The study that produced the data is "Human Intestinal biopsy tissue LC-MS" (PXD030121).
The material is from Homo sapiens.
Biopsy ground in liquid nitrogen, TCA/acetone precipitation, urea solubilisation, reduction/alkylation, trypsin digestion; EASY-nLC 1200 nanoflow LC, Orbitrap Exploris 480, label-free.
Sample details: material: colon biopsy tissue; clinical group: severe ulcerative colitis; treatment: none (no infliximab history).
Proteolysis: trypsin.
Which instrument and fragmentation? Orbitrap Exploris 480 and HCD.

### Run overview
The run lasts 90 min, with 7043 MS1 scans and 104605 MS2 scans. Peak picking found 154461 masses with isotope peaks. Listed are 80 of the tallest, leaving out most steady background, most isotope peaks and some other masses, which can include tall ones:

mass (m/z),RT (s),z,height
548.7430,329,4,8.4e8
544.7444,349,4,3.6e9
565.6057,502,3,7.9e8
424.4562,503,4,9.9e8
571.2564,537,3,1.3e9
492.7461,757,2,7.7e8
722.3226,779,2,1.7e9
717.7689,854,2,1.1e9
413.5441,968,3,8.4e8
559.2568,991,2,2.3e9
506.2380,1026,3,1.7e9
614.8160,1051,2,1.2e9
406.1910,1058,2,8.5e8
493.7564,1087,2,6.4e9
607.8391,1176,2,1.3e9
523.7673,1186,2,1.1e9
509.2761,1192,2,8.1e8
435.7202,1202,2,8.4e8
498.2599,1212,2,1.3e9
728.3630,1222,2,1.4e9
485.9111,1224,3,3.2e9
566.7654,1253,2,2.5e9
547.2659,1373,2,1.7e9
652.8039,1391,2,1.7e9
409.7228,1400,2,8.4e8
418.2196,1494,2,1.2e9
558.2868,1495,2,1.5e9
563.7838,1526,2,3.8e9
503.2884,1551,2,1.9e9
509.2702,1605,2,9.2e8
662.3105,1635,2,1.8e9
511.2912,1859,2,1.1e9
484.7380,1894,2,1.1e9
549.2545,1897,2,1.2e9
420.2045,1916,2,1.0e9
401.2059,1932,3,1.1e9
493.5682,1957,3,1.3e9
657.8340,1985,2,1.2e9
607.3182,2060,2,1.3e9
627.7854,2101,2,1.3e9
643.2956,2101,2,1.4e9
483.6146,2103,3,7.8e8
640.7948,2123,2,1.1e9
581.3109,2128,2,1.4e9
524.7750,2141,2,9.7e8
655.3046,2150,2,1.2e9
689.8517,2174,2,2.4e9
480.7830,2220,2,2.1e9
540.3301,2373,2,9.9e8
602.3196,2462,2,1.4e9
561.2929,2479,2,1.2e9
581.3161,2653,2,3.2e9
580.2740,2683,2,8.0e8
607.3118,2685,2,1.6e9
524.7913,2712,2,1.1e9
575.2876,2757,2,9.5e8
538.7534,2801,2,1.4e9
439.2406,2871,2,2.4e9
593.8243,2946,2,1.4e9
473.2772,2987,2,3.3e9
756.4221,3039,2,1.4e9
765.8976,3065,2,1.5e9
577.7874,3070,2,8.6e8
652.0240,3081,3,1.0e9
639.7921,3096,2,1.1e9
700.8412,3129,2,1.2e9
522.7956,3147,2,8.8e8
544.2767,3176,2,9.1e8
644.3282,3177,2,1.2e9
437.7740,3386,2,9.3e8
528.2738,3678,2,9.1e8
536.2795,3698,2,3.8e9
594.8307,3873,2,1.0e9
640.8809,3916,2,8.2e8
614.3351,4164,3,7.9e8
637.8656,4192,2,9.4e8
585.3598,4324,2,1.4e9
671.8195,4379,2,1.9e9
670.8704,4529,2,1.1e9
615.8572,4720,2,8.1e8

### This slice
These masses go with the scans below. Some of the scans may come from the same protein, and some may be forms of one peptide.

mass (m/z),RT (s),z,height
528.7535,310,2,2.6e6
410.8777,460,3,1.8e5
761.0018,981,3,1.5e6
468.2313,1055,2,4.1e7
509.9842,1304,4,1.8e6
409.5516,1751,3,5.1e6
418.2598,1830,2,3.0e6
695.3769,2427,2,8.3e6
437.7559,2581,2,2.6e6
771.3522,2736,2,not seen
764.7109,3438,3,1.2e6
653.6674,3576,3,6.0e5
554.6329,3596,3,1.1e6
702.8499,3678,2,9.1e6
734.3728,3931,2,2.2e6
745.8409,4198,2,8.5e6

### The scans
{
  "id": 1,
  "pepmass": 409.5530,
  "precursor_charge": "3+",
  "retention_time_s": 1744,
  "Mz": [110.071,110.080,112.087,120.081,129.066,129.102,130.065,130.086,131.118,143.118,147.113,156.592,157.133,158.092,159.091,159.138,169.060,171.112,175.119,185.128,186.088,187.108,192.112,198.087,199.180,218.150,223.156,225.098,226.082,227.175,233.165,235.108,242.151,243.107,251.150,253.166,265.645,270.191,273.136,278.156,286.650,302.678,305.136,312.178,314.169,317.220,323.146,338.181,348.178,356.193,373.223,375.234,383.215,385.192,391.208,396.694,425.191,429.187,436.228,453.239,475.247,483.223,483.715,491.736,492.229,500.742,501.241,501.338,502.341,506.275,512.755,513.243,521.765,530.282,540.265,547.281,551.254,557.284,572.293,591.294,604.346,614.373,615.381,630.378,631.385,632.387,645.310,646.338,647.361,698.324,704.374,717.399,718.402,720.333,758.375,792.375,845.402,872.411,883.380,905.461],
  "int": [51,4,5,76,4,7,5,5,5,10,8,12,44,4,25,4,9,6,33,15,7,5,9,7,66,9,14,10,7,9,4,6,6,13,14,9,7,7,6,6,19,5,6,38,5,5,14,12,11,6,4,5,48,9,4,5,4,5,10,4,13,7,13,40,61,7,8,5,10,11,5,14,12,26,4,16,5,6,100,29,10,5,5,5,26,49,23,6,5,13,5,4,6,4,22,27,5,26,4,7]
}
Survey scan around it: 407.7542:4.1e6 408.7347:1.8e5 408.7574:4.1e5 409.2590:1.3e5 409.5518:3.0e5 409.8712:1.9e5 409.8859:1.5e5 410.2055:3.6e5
Identified fragments: 175.119 = y1, 338.181 = y2, 475.247 = y3, 572.293 = y4, 286.650 = y4++, 758.375 = y5, 872.411 = y6, 500.742 = y7++, 557.284 = y8++, 227.175 = b2, 158.092 = y1-NH3, 492.229 = y7-NH3++, 436.228 = b7-H2O++, 199.180 = a2, 356.193 = internal-IQN, 429.187 = internal-QNW, 110.071 = imm H, 112.087 = imm R-NH3, 159.091 = imm W, 501.241 = y7++ iso1
Top candidate: LIQNWPHYR
Probability: 0.99
Could also be: none

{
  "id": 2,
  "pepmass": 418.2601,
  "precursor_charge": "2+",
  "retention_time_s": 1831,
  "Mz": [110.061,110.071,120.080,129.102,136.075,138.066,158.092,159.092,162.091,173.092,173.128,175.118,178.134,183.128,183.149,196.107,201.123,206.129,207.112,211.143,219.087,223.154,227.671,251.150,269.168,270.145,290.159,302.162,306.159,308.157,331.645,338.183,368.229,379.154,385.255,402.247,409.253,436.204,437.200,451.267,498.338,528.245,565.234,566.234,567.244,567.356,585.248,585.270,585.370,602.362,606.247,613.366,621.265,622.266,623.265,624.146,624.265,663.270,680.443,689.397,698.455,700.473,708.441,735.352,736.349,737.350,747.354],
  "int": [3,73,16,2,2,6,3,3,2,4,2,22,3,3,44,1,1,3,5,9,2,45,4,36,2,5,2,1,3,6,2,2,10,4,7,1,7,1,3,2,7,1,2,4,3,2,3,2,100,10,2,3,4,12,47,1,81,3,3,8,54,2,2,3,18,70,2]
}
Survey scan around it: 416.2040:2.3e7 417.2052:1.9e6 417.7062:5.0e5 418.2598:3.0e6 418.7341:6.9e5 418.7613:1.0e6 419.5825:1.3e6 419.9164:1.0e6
Identified fragments: 175.118 = y1, 385.255 = y3, 498.338 = y4, 585.370 = y5, 698.455 = y6, 251.150 = b2, 338.183 = b3, 451.267 = b4, 158.092 = y1-NH3, 368.229 = y3-NH3, 567.356 = y5-H2O, 680.443 = y6-H2O, 223.154 = a2, 409.253 = p-H2O++, 173.128 = internal-LS-CO, 183.149 = internal-LP-CO, 201.123 = internal-LS, 211.143 = internal-LP, 110.071 = imm H
Top candidate: HLSLPLR
Probability: 0.98
Could also be: none

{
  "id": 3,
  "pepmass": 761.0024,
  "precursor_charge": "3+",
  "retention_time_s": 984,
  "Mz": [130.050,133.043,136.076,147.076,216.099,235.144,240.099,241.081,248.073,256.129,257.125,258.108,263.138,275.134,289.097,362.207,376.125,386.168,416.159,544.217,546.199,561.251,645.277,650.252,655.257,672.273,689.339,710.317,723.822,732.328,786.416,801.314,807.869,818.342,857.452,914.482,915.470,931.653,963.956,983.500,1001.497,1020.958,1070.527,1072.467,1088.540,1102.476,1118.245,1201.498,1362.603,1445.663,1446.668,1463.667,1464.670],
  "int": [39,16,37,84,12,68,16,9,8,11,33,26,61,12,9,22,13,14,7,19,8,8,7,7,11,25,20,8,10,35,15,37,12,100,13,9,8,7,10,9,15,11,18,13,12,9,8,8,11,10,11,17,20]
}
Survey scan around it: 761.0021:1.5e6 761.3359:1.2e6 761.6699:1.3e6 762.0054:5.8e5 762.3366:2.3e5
Identified fragments: 147.076 = y1, 275.134 = y2, 650.252 = y5, 818.342 = y7, 263.138 = b2, 362.207 = b3, 786.416 = b7, 857.452 = b8, 914.482 = b9, 1001.497 = b10, 1088.540 = b11, 1362.603 = b13, 1463.667 = b14, 732.328 = b14++, 130.050 = y1-NH3, 257.125 = y2-H2O, 258.108 = y2-NH3, 386.168 = y3-NH3, 546.199 = y4-NH3, 801.314 = y7-NH3, 983.500 = b10-H2O, 1070.527 = b11-H2O, 1445.663 = b14-H2O, 723.822 = b14-NH3++, 807.869 = b16-NH3++, 235.144 = a2, 216.099 = internal-NT, 256.129 = internal-PAS, 289.097 = internal-C[+57.0215]Q, 376.125 = internal-C[+57.0215]NT, 416.159 = internal-PASC[+57.0215], 544.217 = internal-PASC[+57.0215]Q, 672.273 = internal-PASC[+57.0215]QQ, 133.043 = imm C(cam), 136.076 = imm Y, 1446.668 = b14-H2O iso1, 1464.670 = b14 iso1
Top candidate: YVVVSHTAGSSC[+57.0215]NTPASC[+57.0215]QQQ
Probability: 0.99
Could also be: none

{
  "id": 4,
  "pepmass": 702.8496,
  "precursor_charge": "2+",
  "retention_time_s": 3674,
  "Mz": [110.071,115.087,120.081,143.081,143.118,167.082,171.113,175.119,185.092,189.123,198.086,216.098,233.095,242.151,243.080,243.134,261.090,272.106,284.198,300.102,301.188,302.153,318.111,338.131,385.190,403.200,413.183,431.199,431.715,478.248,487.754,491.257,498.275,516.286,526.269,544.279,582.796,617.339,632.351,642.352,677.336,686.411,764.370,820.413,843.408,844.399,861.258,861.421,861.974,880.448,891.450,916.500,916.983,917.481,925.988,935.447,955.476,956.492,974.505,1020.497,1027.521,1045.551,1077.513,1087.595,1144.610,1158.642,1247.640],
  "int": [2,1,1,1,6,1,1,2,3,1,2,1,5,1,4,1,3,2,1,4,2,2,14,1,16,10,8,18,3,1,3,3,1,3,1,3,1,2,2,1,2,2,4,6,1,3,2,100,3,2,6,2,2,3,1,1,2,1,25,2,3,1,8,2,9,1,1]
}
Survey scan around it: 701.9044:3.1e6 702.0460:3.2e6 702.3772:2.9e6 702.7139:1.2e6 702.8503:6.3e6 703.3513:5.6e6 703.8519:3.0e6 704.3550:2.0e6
Identified fragments: 175.119 = y1, 491.257 = y5, 677.336 = y6, 764.370 = y7, 861.421 = y8, 974.505 = y9, 487.754 = y9++, 1087.595 = y10, 1144.610 = y11, 261.090 = b2, 318.111 = b3, 431.199 = b4, 544.279 = b5, 843.408 = y8-H2O, 844.399 = y8-NH3, 956.492 = y9-H2O, 243.080 = b2-H2O, 300.102 = b3-H2O, 413.183 = b4-H2O, 526.269 = b5-H2O, 233.095 = a2, 403.200 = a4, 516.286 = a5, 143.118 = internal-GI-CO, 167.082 = internal-PS-H2O, 171.113 = internal-GI, 185.092 = internal-PS, 198.086 = internal-GGT-H2O, 216.098 = internal-GGT, 284.198 = internal-GII, 302.153 = internal-MGI
Top candidate: EMGIIPSWGGTTR
Probability: 0.99
Could also be: none

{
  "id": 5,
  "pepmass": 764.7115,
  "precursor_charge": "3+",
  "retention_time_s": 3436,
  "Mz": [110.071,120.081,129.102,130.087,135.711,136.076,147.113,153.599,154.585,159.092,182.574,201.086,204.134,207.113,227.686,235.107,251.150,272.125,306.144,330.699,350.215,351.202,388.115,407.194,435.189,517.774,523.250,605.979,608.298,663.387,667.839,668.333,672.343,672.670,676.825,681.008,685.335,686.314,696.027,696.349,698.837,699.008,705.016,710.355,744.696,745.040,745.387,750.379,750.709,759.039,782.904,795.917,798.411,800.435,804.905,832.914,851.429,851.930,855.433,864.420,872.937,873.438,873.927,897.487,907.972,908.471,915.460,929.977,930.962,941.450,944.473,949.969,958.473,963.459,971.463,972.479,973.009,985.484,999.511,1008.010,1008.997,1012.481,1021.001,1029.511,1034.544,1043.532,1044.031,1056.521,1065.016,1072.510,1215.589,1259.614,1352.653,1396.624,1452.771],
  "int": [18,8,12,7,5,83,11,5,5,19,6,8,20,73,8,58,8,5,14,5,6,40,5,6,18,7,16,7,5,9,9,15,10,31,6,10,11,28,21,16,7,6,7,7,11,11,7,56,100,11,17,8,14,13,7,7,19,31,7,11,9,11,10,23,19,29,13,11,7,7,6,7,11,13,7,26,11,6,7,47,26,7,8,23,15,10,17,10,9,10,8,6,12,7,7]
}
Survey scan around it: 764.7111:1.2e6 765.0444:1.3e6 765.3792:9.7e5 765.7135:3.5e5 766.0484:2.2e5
Identified fragments: 147.113 = y1, 204.134 = y2, 351.202 = y3, 523.250 = y5, 686.314 = y6, 958.473 = y8, 1072.510 = y9, 872.937 = y14++, 1029.511 = y17++, 1065.016 = y18++, 710.355 = y18+++, 235.107 = b2, 306.144 = b3, 435.189 = b4, 685.335 = b6, 798.411 = b7, 897.487 = b8, 1034.544 = b9, 517.774 = b9++, 667.839 = b11++, 971.463 = b16++, 129.102 = y1-H2O, 130.087 = y1-NH3, 941.450 = y8-NH3, 864.420 = y14-NH3++, 985.484 = y16-NH3++, 1021.001 = y17-NH3++, 1056.521 = y18-NH3++, 207.113 = a2, 407.194 = a4, 759.039 = p-NH3+++, 201.086 = internal-AE, 251.150 = internal-LH, 272.125 = internal-AAE, 110.071 = imm H, 120.081 = imm F, 136.076 = imm Y, 159.092 = imm W, 873.438 = y14++ iso1
Top candidate: YAAELHLVHWNTK[+43.0058]YGDFGK
Probability: 0.85
Could also be: none

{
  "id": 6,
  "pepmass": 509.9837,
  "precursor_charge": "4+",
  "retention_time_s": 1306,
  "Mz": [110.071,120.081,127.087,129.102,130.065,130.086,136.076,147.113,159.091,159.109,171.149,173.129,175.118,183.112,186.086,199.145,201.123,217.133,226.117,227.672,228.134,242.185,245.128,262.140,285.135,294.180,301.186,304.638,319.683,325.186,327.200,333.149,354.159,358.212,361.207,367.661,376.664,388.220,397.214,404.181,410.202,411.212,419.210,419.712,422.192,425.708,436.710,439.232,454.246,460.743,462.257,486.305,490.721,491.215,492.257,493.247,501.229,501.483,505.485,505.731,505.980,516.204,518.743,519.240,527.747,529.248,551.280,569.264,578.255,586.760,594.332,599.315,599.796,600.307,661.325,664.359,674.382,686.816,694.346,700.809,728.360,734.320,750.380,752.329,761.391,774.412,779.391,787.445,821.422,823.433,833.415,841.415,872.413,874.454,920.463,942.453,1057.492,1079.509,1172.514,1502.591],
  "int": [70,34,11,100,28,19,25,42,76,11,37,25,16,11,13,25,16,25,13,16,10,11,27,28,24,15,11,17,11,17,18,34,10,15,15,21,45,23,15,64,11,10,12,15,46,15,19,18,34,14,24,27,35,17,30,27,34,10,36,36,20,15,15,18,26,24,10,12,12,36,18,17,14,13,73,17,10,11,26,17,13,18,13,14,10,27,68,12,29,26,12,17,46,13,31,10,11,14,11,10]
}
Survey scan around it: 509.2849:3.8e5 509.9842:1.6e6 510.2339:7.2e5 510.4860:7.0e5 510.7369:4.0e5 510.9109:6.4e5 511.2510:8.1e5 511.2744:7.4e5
Identified fragments: 147.113 = y1, 262.140 = y2, 361.207 = y3, 462.257 = y4, 599.315 = y5, 728.360 = y6, 872.413 = y8, 436.710 = y8++, 1057.492 = y10, 529.248 = y10++, 1172.514 = y11, 586.760 = y11++, 686.816 = y13++, 285.135 = b2, 422.192 = b3, 304.638 = b4++, 333.149 = b5++, 752.329 = b6, 376.664 = b6++, 490.721 = b8++, 519.240 = b9++, 129.102 = y1-H2O, 130.086 = y1-NH3, 578.255 = y11-NH3++, 404.181 = b3-H2O, 734.320 = b6-H2O, 367.661 = b6-H2O++, 505.485 = p-H2O++++, 505.731 = p-NH3++++, 110.071 = imm H, 120.081 = imm F, 159.091 = imm W, 505.980 = p-NH3++++ iso1
Top candidate: HFHWGSLDGQGSEHTVDK
Probability: 0.99
Could also be: none

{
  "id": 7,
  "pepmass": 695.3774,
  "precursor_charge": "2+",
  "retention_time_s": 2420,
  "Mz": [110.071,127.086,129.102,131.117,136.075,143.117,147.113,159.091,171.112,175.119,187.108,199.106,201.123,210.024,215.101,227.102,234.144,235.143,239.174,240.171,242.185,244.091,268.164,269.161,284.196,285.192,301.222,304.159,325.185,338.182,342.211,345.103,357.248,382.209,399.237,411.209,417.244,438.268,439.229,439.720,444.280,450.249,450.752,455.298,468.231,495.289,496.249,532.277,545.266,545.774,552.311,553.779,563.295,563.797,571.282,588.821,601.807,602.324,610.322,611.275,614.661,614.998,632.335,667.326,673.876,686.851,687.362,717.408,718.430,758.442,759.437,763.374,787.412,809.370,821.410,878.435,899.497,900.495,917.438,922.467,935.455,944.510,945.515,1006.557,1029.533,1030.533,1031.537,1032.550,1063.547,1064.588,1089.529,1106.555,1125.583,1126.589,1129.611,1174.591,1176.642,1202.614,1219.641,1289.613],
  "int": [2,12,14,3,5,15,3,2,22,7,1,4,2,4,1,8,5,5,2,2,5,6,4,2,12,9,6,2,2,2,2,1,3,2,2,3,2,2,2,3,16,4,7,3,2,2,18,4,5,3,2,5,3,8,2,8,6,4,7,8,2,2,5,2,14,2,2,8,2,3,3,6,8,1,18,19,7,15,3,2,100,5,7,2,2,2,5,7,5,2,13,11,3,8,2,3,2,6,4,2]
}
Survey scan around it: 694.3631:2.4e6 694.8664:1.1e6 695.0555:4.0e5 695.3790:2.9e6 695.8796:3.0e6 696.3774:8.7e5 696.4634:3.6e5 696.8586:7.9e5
Identified fragments: 175.119 = y1, 338.182 = y2, 439.229 = y3, 496.249 = y4, 611.275 = y5, 821.410 = y7, 411.209 = y7++, 878.435 = y8, 439.720 = y8++, 935.455 = y9, 468.231 = y9++, 1106.555 = y10, 553.779 = y10++, 1219.641 = y11, 610.322 = y11++, 171.112 = b2, 284.196 = b3, 455.298 = b4, 917.438 = y9-H2O, 1089.529 = y10-NH3, 545.266 = y10-NH3++, 1202.614 = y11-NH3, 601.807 = y11-NH3++, 438.268 = b4-NH3, 495.289 = b5-NH3, 552.311 = b6-NH3, 325.185 = b7-NH3++, 143.117 = a2, 268.164 = internal-GPL, 285.192 = internal-LK[+43.0058], 342.211 = internal-LK[+43.0058]G, 399.237 = internal-LK[+43.0058]GG, 136.075 = imm Y
Top candidate: AVLK[+43.0058]GGPLDGTYR
Probability: 0.90
Could also be: none

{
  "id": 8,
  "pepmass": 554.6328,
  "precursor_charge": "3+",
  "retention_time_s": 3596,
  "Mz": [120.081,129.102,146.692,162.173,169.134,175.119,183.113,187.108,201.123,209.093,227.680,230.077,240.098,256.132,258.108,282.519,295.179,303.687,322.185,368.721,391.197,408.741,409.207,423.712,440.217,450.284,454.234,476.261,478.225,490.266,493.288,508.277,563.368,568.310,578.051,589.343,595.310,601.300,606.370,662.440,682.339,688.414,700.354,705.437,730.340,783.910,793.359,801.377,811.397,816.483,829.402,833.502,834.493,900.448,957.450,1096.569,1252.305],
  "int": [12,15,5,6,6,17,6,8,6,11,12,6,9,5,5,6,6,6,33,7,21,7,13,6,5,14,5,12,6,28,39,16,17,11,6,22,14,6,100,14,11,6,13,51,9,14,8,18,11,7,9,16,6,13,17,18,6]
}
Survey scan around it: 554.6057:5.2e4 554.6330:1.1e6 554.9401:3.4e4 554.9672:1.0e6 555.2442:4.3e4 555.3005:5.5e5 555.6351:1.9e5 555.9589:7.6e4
Identified fragments: 175.119 = y1, 322.185 = y2, 493.288 = y3, 606.370 = y4, 303.687 = y4++, 705.437 = y5, 833.502 = y6, 700.354 = b7, 829.402 = b8, 957.450 = b9, 476.261 = y3-NH3, 589.343 = y4-NH3, 295.179 = y4-NH3++, 688.414 = y5-NH3, 816.483 = y6-NH3, 408.741 = y6-NH3++, 209.093 = b2-H2O, 409.207 = b4-H2O, 508.277 = b5-H2O, 595.310 = b6-H2O, 682.339 = b7-H2O, 811.397 = b8-H2O, 183.113 = internal-IS-H2O, 187.108 = internal-SV, 201.123 = internal-IS, 240.098 = internal-EQ-H2O, 258.108 = internal-EQ, 120.081 = imm F
Top candidate: EPISVSSEQVLK[+43.0058]FR
Probability: 0.90
Could also be: none

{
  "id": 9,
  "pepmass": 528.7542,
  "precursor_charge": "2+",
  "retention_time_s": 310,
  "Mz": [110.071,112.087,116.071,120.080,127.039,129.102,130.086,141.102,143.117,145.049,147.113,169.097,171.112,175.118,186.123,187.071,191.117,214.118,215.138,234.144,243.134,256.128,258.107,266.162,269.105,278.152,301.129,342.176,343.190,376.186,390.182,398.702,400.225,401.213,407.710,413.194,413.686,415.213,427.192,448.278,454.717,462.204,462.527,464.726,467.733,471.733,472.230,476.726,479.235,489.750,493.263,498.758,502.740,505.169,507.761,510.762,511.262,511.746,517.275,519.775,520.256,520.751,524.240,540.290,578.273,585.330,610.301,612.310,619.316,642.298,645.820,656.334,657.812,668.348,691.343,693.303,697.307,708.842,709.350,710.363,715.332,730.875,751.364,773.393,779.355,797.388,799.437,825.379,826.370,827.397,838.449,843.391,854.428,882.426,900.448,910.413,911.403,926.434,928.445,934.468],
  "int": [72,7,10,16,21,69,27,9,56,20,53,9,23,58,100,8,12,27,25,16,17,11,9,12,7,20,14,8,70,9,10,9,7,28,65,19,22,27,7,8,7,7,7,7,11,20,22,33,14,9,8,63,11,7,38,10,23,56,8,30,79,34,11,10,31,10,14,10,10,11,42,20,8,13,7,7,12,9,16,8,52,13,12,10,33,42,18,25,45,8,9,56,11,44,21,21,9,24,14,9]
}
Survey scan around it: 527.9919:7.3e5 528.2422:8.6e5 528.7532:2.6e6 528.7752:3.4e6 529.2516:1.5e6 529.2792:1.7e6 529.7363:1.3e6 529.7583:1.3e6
Identified fragments: 147.113 = y1, 278.152 = y2, 415.213 = y3, 578.273 = y4, 715.332 = y5, 843.391 = y6, 471.733 = y7++, 214.118 = b2, 342.176 = b3, 479.235 = b4, 642.298 = b5, 779.355 = b6, 390.182 = b6++, 129.102 = y1-H2O, 130.086 = y1-NH3, 826.370 = y6-NH3, 413.686 = y6-NH3++, 462.204 = b4-NH3, 186.123 = a2, 751.364 = a6, 110.071 = imm H, 472.230 = y7++ iso1
Top candidate: NVQHYHMK
Probability: 0.99
Could also be: none

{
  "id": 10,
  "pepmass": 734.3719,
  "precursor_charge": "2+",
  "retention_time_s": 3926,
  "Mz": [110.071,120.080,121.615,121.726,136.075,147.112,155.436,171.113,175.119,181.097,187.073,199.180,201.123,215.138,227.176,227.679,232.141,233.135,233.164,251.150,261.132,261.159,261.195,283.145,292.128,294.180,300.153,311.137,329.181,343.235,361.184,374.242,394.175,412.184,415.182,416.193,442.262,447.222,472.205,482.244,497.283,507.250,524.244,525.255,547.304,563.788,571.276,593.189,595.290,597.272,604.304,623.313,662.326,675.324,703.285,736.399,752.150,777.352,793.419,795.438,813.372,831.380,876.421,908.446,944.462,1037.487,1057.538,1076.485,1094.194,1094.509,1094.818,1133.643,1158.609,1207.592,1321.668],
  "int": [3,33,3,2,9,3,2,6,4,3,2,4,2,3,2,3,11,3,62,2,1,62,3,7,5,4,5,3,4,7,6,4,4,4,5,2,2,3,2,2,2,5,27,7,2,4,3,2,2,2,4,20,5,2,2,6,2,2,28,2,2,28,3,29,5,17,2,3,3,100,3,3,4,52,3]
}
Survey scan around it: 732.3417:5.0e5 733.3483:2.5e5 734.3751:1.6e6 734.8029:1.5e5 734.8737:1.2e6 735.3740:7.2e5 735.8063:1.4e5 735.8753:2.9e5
Identified fragments: 175.119 = y1, 232.141 = y2, 361.184 = y3, 524.244 = y4, 623.313 = y5, 736.399 = y6, 793.419 = y7, 908.446 = y8, 1037.487 = y9, 1094.509 = y10, 1207.592 = y11, 604.304 = y11++, 261.159 = b2, 374.242 = b3, 675.324 = b6, 1076.485 = y10-H2O, 595.290 = y11-H2O++, 233.164 = a2, 171.113 = internal-IG, 187.073 = internal-GE, 199.180 = internal-LI-CO, 227.176 = internal-LI, 300.153 = internal-IGE, 415.182 = internal-IGED, 120.080 = imm F, 136.075 = imm Y
Top candidate: FLIGEDGLVYEGR
Probability: 0.99
Could also be: none

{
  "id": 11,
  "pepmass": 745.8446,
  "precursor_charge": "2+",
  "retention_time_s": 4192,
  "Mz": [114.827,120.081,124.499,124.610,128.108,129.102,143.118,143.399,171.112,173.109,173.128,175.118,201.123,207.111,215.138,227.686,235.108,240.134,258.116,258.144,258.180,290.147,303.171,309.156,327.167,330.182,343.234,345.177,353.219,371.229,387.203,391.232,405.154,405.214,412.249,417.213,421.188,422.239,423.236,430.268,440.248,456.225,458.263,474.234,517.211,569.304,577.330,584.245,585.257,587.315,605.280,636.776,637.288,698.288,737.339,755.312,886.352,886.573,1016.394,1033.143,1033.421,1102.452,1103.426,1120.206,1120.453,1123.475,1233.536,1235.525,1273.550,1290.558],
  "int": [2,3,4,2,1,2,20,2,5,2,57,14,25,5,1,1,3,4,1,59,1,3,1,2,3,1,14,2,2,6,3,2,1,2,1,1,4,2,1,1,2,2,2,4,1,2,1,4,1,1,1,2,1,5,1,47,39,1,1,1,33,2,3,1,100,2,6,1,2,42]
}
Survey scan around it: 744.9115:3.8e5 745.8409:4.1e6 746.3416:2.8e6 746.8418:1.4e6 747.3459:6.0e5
Identified fragments: 175.118 = y1, 290.147 = y2, 421.188 = y3, 584.245 = y4, 698.288 = y5, 755.312 = y6, 886.352 = y7, 1033.421 = y8, 517.211 = y8++, 1120.453 = y9, 1233.536 = y10, 1290.558 = y11, 201.123 = b2, 258.144 = b3, 371.229 = b4, 458.263 = b5, 1016.394 = y8-NH3, 1102.452 = y9-H2O, 1103.426 = y9-NH3, 636.776 = y11-H2O++, 240.134 = b3-H2O, 353.219 = b4-H2O, 440.248 = b5-H2O, 587.315 = b6-H2O, 173.128 = a2, 343.234 = a4, 430.268 = a5, 143.118 = internal-IG-CO, 171.112 = internal-IG, 207.111 = internal-SF-CO, 235.108 = internal-SF, 405.214 = internal-GISF, 120.081 = imm F
Top candidate: SIGISFMGNYMDR
Probability: 0.99
Could also be: none

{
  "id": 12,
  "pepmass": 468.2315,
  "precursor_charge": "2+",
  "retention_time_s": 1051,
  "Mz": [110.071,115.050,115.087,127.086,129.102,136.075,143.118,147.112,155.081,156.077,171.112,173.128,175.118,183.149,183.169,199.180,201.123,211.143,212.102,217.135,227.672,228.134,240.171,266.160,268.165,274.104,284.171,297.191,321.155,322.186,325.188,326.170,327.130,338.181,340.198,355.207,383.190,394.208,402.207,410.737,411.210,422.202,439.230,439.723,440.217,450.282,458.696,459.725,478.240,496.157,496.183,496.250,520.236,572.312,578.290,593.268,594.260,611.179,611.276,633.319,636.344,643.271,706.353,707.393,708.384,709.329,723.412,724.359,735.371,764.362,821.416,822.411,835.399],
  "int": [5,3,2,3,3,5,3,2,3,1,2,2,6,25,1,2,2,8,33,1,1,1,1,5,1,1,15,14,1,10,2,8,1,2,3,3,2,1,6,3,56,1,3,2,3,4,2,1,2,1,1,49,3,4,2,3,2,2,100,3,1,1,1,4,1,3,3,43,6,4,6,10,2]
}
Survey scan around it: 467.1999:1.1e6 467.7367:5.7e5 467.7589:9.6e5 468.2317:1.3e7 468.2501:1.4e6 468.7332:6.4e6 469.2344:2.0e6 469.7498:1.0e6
Relative to scan 7, this peptide measures about 454.29 Da lighter. Recurring here: that scan's y1, y2, y3, y4, y5, y7, y7++ and y8++.
Identified fragments: 175.118 = y1, 338.181 = y2, 439.230 = y3, 496.250 = y4, 611.276 = y5, 724.359 = y6, 821.416 = y7, 411.210 = y7++, 439.723 = y8++, 115.050 = b2, 212.102 = b3, 325.188 = b4, 440.217 = b5, 321.155 = y2-NH3, 478.240 = y4-H2O, 593.268 = y5-H2O, 594.260 = y5-NH3, 706.353 = y6-H2O, 402.207 = y7-H2O++, 422.202 = b5-H2O, 297.191 = a4, 459.725 = p-NH3++, 127.086 = internal-GP-CO, 155.081 = internal-GP, 183.149 = internal-PL-CO, 211.143 = internal-PL, 268.165 = internal-GPL, 274.104 = internal-DGT, 326.170 = internal-PLD, 383.190 = internal-GPLD, 136.075 = imm Y
Top candidate: GGPLDGTYR
Probability: 0.99
Could also be: none

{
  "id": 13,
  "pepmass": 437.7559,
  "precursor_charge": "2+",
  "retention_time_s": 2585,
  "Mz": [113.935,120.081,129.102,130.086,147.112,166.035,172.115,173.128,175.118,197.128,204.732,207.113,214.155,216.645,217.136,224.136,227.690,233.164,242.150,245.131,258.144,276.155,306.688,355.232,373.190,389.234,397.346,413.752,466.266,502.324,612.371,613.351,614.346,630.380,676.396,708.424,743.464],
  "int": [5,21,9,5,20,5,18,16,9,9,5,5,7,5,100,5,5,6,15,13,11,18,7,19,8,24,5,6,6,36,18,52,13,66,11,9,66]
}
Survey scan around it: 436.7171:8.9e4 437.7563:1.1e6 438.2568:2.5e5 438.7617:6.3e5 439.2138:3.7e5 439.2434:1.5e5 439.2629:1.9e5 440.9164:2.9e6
Identified fragments: 147.112 = y1, 276.155 = y2, 389.234 = y3, 502.324 = y4, 630.380 = y5, 743.464 = y6, 245.131 = b2, 373.190 = b3, 129.102 = y1-H2O, 130.086 = y1-NH3, 258.144 = y2-H2O, 612.371 = y5-H2O, 613.351 = y5-NH3, 306.688 = y5-H2O++, 217.136 = a2, 214.155 = internal-LQ-CO, 242.150 = internal-LQ, 355.232 = internal-LQL
Top candidate: MLQLLEK
Probability: 0.99
Could also be: none

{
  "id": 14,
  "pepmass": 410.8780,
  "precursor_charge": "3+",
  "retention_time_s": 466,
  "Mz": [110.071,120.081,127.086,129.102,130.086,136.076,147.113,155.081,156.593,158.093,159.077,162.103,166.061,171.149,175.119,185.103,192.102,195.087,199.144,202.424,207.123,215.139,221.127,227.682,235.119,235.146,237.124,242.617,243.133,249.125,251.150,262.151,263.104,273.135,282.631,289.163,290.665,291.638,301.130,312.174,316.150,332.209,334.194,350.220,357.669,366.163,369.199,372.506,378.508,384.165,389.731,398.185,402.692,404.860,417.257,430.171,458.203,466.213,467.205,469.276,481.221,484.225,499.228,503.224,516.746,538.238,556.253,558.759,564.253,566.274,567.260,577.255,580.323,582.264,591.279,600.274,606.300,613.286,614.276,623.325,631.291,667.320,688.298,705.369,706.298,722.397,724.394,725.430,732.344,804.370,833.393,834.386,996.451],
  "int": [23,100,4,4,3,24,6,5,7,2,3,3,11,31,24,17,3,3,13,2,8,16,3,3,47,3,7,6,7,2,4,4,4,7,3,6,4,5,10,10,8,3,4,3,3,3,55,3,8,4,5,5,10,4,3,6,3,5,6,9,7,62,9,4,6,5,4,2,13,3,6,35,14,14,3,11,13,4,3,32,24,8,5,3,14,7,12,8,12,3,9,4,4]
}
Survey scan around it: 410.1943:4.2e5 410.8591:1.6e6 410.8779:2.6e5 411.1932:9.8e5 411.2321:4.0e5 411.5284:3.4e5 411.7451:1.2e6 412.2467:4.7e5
Identified fragments: 175.119 = y1, 289.163 = y2, 667.320 = y6, 804.370 = y7, 402.692 = y7++, 467.205 = y8++, 516.746 = y9++, 566.274 = y10++, 199.144 = b2, 722.397 = b7, 158.093 = y1-NH3, 458.203 = y8-H2O++, 171.149 = a2, 110.071 = imm H, 136.076 = imm Y
Top candidate: VVVEHGTYGNR
Probability: 0.99
Could also be: none

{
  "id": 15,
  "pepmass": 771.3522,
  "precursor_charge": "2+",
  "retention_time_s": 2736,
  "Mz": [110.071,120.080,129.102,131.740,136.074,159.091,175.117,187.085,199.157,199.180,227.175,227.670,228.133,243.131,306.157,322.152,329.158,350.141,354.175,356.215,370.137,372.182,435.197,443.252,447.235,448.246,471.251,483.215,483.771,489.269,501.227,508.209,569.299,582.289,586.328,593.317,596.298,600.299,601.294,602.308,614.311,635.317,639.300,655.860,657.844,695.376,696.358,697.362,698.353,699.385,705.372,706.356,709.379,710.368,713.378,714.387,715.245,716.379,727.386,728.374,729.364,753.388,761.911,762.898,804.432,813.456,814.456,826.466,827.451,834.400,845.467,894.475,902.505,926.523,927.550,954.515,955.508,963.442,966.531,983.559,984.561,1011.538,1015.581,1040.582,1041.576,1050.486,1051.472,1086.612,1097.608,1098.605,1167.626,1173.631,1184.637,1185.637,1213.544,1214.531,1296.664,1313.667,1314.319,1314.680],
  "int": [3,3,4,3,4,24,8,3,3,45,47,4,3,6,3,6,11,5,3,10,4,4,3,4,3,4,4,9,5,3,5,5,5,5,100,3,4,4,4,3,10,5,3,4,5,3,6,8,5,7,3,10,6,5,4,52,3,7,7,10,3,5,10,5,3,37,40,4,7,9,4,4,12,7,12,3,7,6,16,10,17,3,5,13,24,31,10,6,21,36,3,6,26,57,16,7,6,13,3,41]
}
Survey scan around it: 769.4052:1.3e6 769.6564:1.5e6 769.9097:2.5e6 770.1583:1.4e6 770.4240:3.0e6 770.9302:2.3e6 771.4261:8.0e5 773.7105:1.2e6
Identified fragments: 175.117 = y1, 306.157 = y2, 435.197 = y3, 635.317 = y5, 706.356 = y6, 834.400 = y7, 963.442 = y8, 1050.486 = y9, 1213.544 = y10, 329.158 = b3, 136.074 = imm Y, 159.091 = imm W
Top candidate: AAWYSEQASIEMR
Probability: 0.85
Could also be: none

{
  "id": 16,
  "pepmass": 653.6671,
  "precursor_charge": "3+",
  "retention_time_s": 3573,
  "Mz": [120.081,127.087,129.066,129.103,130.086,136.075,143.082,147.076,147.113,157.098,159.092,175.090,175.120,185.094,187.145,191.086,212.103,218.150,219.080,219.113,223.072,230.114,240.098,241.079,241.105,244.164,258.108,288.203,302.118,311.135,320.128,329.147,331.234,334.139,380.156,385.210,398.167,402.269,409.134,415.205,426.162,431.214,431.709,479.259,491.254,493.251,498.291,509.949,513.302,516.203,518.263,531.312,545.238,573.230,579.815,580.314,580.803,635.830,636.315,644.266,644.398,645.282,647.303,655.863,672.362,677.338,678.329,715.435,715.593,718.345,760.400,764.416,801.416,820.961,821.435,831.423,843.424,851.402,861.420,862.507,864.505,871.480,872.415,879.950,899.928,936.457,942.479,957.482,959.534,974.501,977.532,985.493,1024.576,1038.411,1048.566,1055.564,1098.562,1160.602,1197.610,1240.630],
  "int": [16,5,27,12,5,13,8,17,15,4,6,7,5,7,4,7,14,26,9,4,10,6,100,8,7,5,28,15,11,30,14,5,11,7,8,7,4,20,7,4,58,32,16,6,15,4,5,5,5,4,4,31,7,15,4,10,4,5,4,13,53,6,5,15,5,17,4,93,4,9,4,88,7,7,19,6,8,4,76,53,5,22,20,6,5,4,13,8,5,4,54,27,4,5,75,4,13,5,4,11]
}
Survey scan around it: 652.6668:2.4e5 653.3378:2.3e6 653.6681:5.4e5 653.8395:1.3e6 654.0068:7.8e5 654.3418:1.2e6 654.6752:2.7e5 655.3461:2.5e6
Identified fragments: 175.120 = y1, 491.254 = y5, 677.338 = y6, 861.420 = y8, 431.214 = y8++, 974.501 = y9, 872.415 = b7, 985.493 = b8, 493.251 = b8++, 1098.562 = b9, 843.424 = y8-H2O, 957.482 = y9-NH3, 120.081 = imm F, 159.092 = imm W
Top candidate: FVHK[+43.0058]EMGIIPSWGGTTR
Probability: 0.25
Could also be: [+43.0058]-FVHKEMGIIPSWGGTTR (0.05)
Localization is not certain.

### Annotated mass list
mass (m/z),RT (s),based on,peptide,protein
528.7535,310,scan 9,NVQHYHMK,PGLYRP1
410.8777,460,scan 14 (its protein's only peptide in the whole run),VVVEHGTYGNR,DTD2 (rests on one peptide)
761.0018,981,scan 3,YVVVSHTAGSSC[+57.0215]NTPASC[+57.0215]QQQ,PGLYRP1
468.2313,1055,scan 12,GGPLDGTYR,CA2
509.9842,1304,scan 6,HFHWGSLDGQGSEHTVDK,CA2
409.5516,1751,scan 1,LIQNWPHYR,PGLYRP1
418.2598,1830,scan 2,HLSLPLR,PGLYRP1
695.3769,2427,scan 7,AVLK[+43.0058]GGPLDGTYR,CA2
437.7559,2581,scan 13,MLQLLEK,ECHDC1
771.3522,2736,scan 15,AAWYSEQASIEMR,CTBP1
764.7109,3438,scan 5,YAAELHLVHWNTK[+43.0058]YGDFGK,CA2
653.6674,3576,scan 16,FVHK[+43.0058]EMGIIPSWGGTTR (only a guess),"ECHDC1, if the peptide is right"
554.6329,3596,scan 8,EPISVSSEQVLK[+43.0058]FR,CA2
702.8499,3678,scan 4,EMGIIPSWGGTTR,ECHDC1
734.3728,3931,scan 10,FLIGEDGLVYEGR,PGLYRP1
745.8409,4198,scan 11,SIGISFMGNYMDR,PGLYRP1

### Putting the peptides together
- Scans 1, 2, 3, 9, 10 and 11: 6 peptides of Peptidoglycan recognition protein 1 (PGLYRP1, O75594). These scans cover residues 49-76, 79-86, 97-109, 126-138 and 186-194 of its 196 residues.
- Scans 4 and 13: 2 peptides of Ethylmalonyl-CoA decarboxylase (ECHDC1, Q9NTX5). These scans cover residues 83-89 and 186-198 of its 307 residues. Scan 16 may belong here too.
- Scans 5, 6, 7, 8 and 12: 5 peptides of Carbonic anhydrase 2 (CA2, P00918). These scans cover residues 77-89, 94-111, 114-132 and 213-226 of its 260 residues.